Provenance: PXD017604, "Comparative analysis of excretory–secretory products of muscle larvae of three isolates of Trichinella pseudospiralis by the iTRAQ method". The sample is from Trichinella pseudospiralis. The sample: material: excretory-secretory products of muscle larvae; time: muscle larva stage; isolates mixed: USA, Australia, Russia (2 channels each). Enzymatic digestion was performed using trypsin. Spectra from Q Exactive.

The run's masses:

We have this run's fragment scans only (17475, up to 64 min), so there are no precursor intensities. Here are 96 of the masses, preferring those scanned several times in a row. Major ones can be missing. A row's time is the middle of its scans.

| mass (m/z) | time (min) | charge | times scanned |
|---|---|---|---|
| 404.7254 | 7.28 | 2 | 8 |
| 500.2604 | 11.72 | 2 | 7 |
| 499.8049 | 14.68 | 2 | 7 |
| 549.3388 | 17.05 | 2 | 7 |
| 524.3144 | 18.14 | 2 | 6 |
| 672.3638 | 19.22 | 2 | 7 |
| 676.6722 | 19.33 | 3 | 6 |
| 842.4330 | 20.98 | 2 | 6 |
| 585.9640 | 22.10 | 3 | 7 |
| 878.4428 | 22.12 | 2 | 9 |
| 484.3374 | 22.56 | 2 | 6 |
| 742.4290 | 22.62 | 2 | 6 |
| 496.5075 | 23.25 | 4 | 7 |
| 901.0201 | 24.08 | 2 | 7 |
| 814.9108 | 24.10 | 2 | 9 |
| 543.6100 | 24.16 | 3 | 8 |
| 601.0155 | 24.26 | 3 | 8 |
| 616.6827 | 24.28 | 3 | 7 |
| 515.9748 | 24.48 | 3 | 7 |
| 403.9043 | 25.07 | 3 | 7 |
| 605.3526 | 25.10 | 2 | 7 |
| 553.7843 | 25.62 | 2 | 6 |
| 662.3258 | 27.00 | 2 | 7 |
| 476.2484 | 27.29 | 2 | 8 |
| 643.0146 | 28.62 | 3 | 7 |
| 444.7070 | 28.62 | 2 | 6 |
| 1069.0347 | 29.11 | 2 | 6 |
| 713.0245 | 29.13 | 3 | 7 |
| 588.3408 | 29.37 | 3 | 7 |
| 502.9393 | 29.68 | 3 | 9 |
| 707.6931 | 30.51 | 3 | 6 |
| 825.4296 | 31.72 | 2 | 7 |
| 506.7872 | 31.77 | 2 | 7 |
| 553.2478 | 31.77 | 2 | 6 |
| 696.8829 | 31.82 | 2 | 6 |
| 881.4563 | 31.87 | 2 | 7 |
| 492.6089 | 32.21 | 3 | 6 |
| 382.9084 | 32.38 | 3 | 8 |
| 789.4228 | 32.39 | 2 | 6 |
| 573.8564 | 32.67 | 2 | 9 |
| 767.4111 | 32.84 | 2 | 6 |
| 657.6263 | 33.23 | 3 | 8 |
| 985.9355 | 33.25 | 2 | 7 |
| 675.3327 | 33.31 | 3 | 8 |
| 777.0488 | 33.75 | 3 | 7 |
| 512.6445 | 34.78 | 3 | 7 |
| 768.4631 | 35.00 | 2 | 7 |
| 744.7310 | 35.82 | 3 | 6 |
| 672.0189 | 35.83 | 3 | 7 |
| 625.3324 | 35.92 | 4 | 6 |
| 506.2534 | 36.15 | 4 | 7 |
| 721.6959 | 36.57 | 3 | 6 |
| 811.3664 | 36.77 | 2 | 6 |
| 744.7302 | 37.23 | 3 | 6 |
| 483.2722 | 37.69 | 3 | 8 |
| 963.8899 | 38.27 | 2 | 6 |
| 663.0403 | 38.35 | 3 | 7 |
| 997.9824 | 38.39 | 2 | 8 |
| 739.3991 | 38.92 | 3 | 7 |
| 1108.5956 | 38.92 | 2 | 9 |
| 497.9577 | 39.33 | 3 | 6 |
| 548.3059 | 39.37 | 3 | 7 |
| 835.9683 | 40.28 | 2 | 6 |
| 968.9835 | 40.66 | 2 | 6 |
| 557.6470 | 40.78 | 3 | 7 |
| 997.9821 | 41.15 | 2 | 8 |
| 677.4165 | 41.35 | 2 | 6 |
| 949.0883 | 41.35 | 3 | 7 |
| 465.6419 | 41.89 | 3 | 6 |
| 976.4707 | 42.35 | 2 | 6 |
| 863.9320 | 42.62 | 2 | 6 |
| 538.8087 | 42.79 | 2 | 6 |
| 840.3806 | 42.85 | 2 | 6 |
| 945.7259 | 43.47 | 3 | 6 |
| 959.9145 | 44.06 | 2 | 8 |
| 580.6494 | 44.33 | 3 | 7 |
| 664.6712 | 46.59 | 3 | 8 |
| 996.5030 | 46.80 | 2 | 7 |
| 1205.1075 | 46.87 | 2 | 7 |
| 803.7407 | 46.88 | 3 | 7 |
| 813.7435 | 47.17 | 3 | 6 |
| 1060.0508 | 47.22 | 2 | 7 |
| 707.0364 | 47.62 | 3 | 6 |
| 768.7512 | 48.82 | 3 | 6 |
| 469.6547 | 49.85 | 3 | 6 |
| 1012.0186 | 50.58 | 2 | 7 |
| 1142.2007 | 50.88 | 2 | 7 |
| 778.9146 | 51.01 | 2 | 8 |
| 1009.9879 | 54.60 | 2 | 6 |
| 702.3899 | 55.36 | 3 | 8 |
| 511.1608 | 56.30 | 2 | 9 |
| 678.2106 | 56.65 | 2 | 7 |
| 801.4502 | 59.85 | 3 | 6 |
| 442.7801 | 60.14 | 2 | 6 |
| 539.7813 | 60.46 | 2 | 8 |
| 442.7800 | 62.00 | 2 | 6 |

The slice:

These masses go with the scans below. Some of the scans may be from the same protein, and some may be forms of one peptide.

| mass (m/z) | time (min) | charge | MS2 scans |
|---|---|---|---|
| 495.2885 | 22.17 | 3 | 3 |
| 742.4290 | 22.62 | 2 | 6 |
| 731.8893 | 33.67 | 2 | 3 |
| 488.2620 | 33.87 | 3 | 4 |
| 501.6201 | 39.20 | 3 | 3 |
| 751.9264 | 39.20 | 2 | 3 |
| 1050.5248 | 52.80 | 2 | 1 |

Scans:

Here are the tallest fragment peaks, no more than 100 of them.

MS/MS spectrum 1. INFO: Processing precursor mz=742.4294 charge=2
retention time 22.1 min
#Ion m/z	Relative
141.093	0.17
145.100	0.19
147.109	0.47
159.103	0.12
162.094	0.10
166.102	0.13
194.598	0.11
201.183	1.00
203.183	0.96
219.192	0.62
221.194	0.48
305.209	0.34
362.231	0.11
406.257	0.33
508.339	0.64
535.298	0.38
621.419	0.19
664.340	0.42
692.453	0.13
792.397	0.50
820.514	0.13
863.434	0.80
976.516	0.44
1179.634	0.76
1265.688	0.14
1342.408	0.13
Call: (+304.21)-TEEQAIGK(+304.21)
Match confidence: 99%
Other contenders: nothing close
Peak labels:
508.339 → y2 +GK(+304.21)
621.419 → y3 +I
692.453 → y4 +A
820.514 → y5 +Q
406.257 → b1 +(+304.21)-T
535.298 → b2 +E
664.340 → b3 +E
792.397 → b4 +Q
863.434 → b5 +A
976.516 → b6 +I
305.209 → intact tag

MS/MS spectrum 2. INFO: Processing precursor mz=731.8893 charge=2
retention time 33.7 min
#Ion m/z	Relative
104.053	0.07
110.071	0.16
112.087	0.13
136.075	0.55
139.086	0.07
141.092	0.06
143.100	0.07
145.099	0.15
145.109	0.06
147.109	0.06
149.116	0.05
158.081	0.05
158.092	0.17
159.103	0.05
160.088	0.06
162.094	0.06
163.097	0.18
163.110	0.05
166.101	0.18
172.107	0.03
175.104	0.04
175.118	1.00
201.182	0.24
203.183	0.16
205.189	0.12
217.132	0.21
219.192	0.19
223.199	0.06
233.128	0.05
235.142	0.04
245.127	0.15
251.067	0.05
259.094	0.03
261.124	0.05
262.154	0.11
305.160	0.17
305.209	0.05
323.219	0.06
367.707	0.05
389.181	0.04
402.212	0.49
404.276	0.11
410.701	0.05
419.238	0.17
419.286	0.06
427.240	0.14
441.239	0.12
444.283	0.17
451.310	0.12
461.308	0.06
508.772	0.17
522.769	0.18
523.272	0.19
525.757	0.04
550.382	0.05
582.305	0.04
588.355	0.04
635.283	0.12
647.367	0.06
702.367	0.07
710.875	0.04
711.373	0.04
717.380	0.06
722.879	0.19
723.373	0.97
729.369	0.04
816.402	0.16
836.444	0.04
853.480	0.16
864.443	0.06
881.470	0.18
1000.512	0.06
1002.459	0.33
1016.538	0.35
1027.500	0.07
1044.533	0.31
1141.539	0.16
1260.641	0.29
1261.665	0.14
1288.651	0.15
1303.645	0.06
Call: (+304.21)-RGESFYPFR
Match confidence: 99%
Other contenders: nothing close
Peak labels:
175.118 → y1 +R
419.238 → y3 +PF
582.305 → y4 +Y
729.369 → y5 +F
816.402 → y6 +S
1002.459 → y8 +GE
461.308 → b1 +(+304.21)-R
647.367 → b3 +GE
367.707 → b4(2+) +S
881.470 → b5 +F
441.239 → b5(2+)
1044.533 → b6 +Y
522.769 → b6(2+)
1288.651 → b8 +PF
158.092 → y1-NH3
305.160 → y2-NH3
402.212 → y3-NH3
717.380 → b4-NH3
864.443 → b5-NH3
1027.500 → b6-NH3
853.480 → a5
1016.538 → a6
722.879 → p-H2O(2+)
723.373 → p-NH3(2+)
217.132 → PF-CO internal
245.127 → PF internal
112.087 → immonium R-NH3
136.075 → immonium Y
305.209 → intact tag
523.272 → b6(2+) M+1

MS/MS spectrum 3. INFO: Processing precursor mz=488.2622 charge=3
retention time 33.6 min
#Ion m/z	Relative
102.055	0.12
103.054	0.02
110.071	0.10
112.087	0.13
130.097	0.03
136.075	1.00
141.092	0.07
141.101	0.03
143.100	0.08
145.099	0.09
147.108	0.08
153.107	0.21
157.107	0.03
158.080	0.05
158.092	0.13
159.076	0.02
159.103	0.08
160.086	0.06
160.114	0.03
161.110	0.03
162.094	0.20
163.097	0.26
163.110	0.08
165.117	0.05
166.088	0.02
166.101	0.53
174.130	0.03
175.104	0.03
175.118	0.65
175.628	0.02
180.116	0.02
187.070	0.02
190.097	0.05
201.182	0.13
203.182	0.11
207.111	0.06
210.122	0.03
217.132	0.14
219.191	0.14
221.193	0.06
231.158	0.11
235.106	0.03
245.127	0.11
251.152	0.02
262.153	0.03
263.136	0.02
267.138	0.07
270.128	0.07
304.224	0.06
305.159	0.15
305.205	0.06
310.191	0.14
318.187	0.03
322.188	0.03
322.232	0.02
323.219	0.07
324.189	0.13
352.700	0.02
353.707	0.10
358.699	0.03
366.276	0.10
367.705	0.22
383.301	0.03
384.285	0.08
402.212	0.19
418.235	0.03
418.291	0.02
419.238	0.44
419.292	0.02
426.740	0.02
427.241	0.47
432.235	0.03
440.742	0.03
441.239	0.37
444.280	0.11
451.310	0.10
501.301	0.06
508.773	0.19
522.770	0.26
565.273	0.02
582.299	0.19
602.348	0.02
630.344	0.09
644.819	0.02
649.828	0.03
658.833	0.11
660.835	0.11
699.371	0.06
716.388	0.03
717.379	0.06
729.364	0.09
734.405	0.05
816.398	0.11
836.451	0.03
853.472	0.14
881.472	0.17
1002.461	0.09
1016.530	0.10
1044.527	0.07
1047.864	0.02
Same neutral mass as scan 2, at another charge and at about the same time. Recurring here: that scan's b6, b6(2+), y1, y3, y4, y5, y6 and y8.
Call: (+304.21)-RGESFYPFR
Match confidence: 99%
Other contenders: nothing close
Peak labels:
175.118 → y1 +R
322.188 → y2 +F
419.238 → y3 +P
210.122 → y3(2+)
582.299 → y4 +Y
729.364 → y5 +F
816.398 → y6 +S
1002.461 → y8 +GE
231.158 → b1(2+) +(+304.21)-R
324.189 → b3(2+) +GE
734.405 → b4 +S
367.705 → b4(2+)
881.472 → b5 +F
441.239 → b5(2+)
1044.527 → b6 +Y
522.770 → b6(2+)
157.107 → y1-H2O
158.092 → y1-NH3
305.159 → y2-NH3
402.212 → y3-NH3
565.273 → y4-NH3
501.301 → b2-NH3
630.344 → b3-NH3
716.388 → b4-H2O
717.379 → b4-NH3
358.699 → b4-H2O(2+)
432.235 → b5-H2O(2+)
853.472 → a5
159.076 → GE-CO internal
187.070 → GE internal
207.111 → SF-CO internal
217.132 → PF-CO internal
235.106 → SF internal
245.127 → PF internal
102.055 → immonium E
112.087 → immonium R-NH3
136.075 → immonium Y

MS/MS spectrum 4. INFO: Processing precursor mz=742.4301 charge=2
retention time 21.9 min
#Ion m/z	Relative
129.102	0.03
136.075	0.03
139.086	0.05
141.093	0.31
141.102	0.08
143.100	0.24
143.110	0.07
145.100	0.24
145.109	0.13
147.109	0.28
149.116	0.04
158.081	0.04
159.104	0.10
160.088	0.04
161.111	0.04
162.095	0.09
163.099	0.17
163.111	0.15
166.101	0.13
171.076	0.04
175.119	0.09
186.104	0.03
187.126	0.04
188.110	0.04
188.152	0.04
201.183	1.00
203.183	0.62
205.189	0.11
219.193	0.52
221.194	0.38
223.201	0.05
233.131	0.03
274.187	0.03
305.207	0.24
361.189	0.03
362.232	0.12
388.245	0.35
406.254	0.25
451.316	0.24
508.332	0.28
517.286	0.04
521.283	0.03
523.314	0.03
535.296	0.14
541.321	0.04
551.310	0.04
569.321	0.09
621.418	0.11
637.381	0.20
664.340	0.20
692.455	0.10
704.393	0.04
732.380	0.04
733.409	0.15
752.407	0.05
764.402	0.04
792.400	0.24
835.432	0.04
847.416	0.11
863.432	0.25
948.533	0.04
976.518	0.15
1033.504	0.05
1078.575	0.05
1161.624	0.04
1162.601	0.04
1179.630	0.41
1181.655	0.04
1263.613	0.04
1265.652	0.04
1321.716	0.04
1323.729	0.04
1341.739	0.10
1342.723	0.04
Same precursor as scan 1 and at about the same time. Recurring here: that scan's b2, b3, b4, b5, b6, y2, y3 and y4.
Call: (+304.21)-TEEQAIGK(+304.21)
Match confidence: 99%
Other contenders: nothing close
Peak labels:
451.316 → y1 +K(+304.21)
508.332 → y2 +G
621.418 → y3 +I
692.455 → y4 +A
406.254 → b1 +(+304.21)-T
535.296 → b2 +E
664.340 → b3 +E
792.400 → b4 +Q
863.432 → b5 +A
976.518 → b6 +I
517.286 → b2-H2O
764.402 → a4
733.409 → p-H2O(2+)
305.207 → intact tag

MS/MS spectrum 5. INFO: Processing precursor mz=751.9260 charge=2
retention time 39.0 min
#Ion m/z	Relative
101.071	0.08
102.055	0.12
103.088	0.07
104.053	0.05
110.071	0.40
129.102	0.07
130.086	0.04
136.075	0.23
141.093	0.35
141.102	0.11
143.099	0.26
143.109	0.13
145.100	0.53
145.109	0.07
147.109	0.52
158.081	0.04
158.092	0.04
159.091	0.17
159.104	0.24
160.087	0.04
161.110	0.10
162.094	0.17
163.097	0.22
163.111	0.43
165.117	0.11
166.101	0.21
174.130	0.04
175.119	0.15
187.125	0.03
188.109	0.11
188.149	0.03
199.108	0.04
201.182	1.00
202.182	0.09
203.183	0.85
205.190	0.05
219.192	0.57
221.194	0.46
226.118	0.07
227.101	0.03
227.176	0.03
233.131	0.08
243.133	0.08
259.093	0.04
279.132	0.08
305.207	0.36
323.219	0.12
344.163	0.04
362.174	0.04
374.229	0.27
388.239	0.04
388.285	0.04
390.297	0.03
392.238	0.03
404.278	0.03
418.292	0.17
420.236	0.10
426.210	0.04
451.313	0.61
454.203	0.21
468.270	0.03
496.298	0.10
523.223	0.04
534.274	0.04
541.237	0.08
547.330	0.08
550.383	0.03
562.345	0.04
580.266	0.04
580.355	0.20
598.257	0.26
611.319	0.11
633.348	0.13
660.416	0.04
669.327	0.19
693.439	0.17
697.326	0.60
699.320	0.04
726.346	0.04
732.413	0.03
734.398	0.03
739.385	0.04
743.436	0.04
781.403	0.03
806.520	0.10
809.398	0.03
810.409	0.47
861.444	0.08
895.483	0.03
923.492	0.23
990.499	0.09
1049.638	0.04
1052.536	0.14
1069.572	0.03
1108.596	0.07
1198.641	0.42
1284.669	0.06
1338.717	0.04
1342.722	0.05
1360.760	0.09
Call: (+304.21)-C(+45.99)SGVLIEK(+304.21)
Match confidence: 99%
Other contenders: nothing close
Peak labels:
451.313 → y1 +K(+304.21)
580.355 → y2 +E
693.439 → y3 +I
806.520 → y4 +L
1049.638 → y7 +SGV
454.203 → b1 +(+304.21)-C(+45.99)
541.237 → b2 +S
598.257 → b3 +G
697.326 → b4 +V
810.409 → b5 +L
923.492 → b6 +I
1052.536 → b7 +E
562.345 → y2-H2O
523.223 → b2-H2O
426.210 → a1
669.327 → a4
102.055 → immonium E
305.207 → intact tag

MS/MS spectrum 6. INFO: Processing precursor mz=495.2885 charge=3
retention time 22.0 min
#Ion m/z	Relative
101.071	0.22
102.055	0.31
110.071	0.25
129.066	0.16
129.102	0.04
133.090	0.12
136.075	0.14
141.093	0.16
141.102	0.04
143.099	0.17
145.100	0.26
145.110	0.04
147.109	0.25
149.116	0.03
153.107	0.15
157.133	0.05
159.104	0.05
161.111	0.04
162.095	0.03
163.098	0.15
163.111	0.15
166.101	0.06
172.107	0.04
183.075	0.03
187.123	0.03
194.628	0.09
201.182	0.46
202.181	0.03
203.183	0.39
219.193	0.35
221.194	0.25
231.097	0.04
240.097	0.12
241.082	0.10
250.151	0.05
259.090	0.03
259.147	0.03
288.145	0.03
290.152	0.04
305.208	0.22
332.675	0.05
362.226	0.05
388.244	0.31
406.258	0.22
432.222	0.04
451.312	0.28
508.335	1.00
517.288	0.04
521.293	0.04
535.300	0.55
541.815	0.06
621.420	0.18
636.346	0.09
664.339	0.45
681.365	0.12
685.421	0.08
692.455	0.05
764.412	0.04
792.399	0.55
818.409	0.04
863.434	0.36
The same neutral mass as scan 1, in a different charge state and at about the same time. Shared peaks include scan 1's b1, b2, b3, b4, b5, y2, y3 and y4.
Call: (+304.21)-TEEQAIGK(+304.21)
Match confidence: 99%
Other contenders: nothing close
Peak labels:
451.312 → y1 +K(+304.21)
508.335 → y2 +G
621.420 → y3 +I
692.455 → y4 +A
406.258 → b1 +(+304.21)-T
535.300 → b2 +E
664.339 → b3 +E
792.399 → b4 +Q
863.434 → b5 +A
517.288 → b2-H2O
636.346 → a3
101.071 → immonium Q
102.055 → immonium E
305.208 → intact tag

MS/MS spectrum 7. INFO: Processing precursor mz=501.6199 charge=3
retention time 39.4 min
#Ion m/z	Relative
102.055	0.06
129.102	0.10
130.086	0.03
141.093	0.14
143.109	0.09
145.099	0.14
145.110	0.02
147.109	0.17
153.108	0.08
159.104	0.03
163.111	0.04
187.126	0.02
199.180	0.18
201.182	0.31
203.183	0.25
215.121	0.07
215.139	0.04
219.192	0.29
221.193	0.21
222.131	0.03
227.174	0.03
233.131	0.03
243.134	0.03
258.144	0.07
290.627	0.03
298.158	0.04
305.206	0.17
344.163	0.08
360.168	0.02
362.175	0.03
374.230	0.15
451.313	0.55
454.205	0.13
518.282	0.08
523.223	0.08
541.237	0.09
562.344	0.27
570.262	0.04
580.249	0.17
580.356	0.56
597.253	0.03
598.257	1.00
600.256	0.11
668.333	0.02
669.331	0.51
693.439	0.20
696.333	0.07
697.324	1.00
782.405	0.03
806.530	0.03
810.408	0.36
The same neutral mass as scan 5, in a different charge state and at about the same time. Recurring here: scan 5's b1, b2, b3, b4, b5, y1, y2 and y3.
Call: (+304.21)-C(+45.99)SGVLIEK(+304.21)
Match confidence: 99%
Other contenders: nothing close
Peak labels:
451.313 → y1 +K(+304.21)
580.356 → y2 +E
693.439 → y3 +I
454.205 → b1 +(+304.21)-C(+45.99)
541.237 → b2 +S
598.257 → b3 +G
697.324 → b4 +V
810.408 → b5 +L
562.344 → y2-H2O
523.223 → b2-H2O
580.249 → b3-H2O
570.262 → a3
669.331 → a4
199.180 → LI-CO internal
215.139 → IE-CO internal
227.174 → LI internal
243.134 → IE internal
102.055 → immonium E

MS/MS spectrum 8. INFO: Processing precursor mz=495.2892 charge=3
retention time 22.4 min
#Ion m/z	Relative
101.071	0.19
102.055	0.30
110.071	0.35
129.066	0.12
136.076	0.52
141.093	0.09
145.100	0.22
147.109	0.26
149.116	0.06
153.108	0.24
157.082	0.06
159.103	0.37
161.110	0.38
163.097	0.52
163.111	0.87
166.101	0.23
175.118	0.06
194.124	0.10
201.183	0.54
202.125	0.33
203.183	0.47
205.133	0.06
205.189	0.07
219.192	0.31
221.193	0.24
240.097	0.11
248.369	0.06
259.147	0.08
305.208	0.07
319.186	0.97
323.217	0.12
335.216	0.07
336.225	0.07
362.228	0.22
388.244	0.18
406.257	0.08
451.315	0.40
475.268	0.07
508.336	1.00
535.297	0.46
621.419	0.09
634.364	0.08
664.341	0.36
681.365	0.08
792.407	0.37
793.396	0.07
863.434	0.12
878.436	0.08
The same neutral mass as scan 4, at another charge and at about the same time. The peaks in common include scan 4's b1, b2, b3, b5, y1, y2 and y3.
Call: (+304.21)-TEEQAIGK(+304.21)
Match confidence: 99%
Other contenders: nothing close
Peak labels:
451.315 → y1 +K(+304.21)
508.336 → y2 +G
621.419 → y3 +I
406.257 → b1 +(+304.21)-T
535.297 → b2 +E
664.341 → b3 +E
863.434 → b5 +QA
101.071 → immonium Q
102.055 → immonium E
305.208 → intact tag

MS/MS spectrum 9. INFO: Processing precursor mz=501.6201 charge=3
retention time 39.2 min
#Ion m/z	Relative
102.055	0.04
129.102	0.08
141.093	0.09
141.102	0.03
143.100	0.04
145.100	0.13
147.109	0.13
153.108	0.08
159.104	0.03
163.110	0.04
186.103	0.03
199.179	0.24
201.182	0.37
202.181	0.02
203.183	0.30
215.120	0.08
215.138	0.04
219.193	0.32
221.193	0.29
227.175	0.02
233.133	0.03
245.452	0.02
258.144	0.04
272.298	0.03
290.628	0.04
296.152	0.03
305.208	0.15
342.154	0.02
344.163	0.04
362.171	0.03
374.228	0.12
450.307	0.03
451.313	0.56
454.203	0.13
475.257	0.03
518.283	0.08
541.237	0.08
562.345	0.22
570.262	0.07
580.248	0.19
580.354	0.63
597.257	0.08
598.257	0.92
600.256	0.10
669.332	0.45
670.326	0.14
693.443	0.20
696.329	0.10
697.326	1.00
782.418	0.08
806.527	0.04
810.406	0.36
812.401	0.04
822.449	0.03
The same precursor as scan 7 and at about the same time. Recurring here: that scan's b1, b2, b3, b4, b5, y1, y2 and y3.
Call: (+304.21)-C(+45.99)SGVLIEK(+304.21)
Match confidence: 99%
Other contenders: nothing close
Peak labels:
451.313 → y1 +K(+304.21)
580.354 → y2 +E
693.443 → y3 +I
806.527 → y4 +L
454.203 → b1 +(+304.21)-C(+45.99)
541.237 → b2 +S
598.257 → b3 +G
697.326 → b4 +V
810.406 → b5 +L
562.345 → y2-H2O
580.248 → b3-H2O
570.262 → a3
669.332 → a4
782.418 → a5
199.179 → LI-CO internal
227.175 → LI internal
102.055 → immonium E
305.208 → intact tag

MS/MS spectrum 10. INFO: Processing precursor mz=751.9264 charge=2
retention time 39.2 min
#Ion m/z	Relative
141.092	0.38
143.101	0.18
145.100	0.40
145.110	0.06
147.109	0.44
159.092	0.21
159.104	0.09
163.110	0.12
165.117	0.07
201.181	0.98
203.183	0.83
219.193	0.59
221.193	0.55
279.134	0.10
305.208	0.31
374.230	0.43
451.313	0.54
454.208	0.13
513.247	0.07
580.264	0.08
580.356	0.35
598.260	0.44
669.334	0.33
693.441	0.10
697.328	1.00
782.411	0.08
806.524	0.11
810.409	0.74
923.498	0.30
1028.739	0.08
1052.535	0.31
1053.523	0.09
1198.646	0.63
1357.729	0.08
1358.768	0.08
The same neutral mass as scan 9, in a different charge state and at about the same time. The peaks in common include scan 9's b1, b3, b4, b5, y1, y2, y3 and y4.
Call: (+304.21)-C(+45.99)SGVLIEK(+304.21)
Match confidence: 99%
Other contenders: nothing close
Peak labels:
451.313 → y1 +K(+304.21)
580.356 → y2 +E
693.441 → y3 +I
806.524 → y4 +L
454.208 → b1 +(+304.21)-C(+45.99)
598.260 → b3 +SG
697.328 → b4 +V
810.409 → b5 +L
923.498 → b6 +I
1052.535 → b7 +E
513.247 → a2
669.334 → a4
782.411 → a5

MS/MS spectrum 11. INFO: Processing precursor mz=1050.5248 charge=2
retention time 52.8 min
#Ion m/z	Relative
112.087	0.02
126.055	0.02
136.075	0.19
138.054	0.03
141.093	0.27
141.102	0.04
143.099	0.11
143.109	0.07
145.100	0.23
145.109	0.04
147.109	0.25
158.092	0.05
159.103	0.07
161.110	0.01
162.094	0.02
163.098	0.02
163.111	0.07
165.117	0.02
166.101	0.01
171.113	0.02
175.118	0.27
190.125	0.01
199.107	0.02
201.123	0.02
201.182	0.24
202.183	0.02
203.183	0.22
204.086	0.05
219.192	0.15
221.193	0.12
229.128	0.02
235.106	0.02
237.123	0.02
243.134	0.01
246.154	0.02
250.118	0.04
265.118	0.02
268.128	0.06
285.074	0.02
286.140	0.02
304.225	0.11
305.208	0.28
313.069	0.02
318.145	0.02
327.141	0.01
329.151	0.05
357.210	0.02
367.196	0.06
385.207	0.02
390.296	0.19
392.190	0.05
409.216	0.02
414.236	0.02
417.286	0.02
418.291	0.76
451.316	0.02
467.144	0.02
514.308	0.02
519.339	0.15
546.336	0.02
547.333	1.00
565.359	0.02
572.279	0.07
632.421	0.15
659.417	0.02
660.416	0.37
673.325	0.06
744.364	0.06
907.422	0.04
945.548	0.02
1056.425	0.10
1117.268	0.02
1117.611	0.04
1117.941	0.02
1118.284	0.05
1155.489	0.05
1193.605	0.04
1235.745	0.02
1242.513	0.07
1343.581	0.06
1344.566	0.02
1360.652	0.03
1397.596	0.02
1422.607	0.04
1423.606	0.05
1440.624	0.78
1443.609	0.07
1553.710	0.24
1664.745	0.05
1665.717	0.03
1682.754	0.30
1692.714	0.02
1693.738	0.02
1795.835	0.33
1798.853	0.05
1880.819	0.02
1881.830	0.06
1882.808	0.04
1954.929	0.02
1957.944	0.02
Call: (+304.21)-IELPTSVC(+45.99)YATYYAR
Match confidence: 99%
Other contenders: nothing close
Peak labels:
175.118 → y1 +R
246.154 → y2 +A
409.216 → y3 +Y
572.279 → y4 +Y
673.325 → y5 +T
744.364 → y6 +A
907.422 → y7 +Y
1056.425 → y8 +C(+45.99)
1155.489 → y9 +V
1242.513 → y10 +S
1343.581 → y11 +T
1440.624 → y12 +P
1553.710 → y13 +L
1682.754 → y14 +E
418.291 → b1 +(+304.21)-I
547.333 → b2 +E
660.416 → b3 +L
945.548 → b6 +PTS
1193.605 → b8 +VC(+45.99)
158.092 → y1-NH3
229.128 → y2-NH3
392.190 → y3-NH3
1422.607 → y12-H2O
1423.606 → y12-NH3
1664.745 → y14-H2O
1665.717 → y14-NH3
390.296 → a1
519.339 → a2
632.421 → a3
171.113 → PT-CO internal
199.107 → PT internal
235.106 → YA internal
237.123 → TY-CO internal
243.134 → EL internal
265.118 → TY internal
268.128 → PTS-H2O internal
286.140 → PTS internal
385.207 → PTSV internal
112.087 → immonium R-NH3
136.075 → immonium Y

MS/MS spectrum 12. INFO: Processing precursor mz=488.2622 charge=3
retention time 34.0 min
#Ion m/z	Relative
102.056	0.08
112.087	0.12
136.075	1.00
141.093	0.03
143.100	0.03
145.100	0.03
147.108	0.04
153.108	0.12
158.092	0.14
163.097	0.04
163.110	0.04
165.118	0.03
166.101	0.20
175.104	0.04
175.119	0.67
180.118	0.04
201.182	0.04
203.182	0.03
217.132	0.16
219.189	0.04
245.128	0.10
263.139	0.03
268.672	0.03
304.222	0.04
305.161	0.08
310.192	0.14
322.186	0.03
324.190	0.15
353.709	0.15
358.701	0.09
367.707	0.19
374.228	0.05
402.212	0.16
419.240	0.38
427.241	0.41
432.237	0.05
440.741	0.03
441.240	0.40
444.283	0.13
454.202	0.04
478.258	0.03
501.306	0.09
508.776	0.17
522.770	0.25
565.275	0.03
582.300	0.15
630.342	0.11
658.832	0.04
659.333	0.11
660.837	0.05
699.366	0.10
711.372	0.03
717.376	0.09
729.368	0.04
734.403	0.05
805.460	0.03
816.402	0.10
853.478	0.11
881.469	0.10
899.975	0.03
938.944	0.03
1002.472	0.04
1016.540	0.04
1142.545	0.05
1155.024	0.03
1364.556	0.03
Same precursor as scan 3 and at about the same time. Shared peaks include that scan's b6(2+), y1, y2, y3, y4, y5, y6 and y8.
Call: (+304.21)-RGESFYPFR
Match confidence: 99%
Other contenders: nothing close
Peak labels:
175.119 → y1 +R
322.186 → y2 +F
419.240 → y3 +P
582.300 → y4 +Y
729.368 → y5 +F
816.402 → y6 +S
1002.472 → y8 +GE
324.190 → b3(2+) +(+304.21)-RGE
734.403 → b4 +S
367.707 → b4(2+)
881.469 → b5 +F
441.240 → b5(2+)
522.770 → b6(2+) +Y
158.092 → y1-NH3
305.161 → y2-NH3
402.212 → y3-NH3
565.275 → y4-NH3
501.306 → b2-NH3
630.342 → b3-NH3
717.376 → b4-NH3
358.701 → b4-H2O(2+)
432.237 → b5-H2O(2+)
853.478 → a5
217.132 → PF-CO internal
245.128 → PF internal
102.056 → immonium E
112.087 → immonium R-NH3
136.075 → immonium Y

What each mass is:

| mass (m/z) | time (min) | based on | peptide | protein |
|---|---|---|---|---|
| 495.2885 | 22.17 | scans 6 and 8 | (+304.21)-TEEQAIGK(+304.21) | Uncharacterized protein (A0A0V1G470) |
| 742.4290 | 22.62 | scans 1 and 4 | (+304.21)-TEEQAIGK(+304.21) | Uncharacterized protein (A0A0V1G470) |
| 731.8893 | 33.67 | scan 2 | (+304.21)-RGESFYPFR | Uncharacterized protein (A0A0V1G470) |
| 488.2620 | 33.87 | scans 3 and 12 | (+304.21)-RGESFYPFR | Uncharacterized protein (A0A0V1G470) |
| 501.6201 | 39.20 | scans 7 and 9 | (+304.21)-C(+45.99)SGVLIEK(+304.21) | Uncharacterized protein (A0A0V1G470) |
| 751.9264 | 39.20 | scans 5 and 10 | (+304.21)-C(+45.99)SGVLIEK(+304.21) | Uncharacterized protein (A0A0V1G470) |
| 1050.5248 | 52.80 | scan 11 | (+304.21)-IELPTSVC(+45.99)YATYYAR | Uncharacterized protein (A0A0V1G470) |

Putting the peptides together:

- Scans 1, 2, 3, 4, 5, 6, 7, 8, 9, 10, 11 and 12: 4 peptides of Uncharacterized protein (T4D_13647, A0A0V1G470). These scans cover residues 57-64, 148-171 and 224-231 of its 258 residues.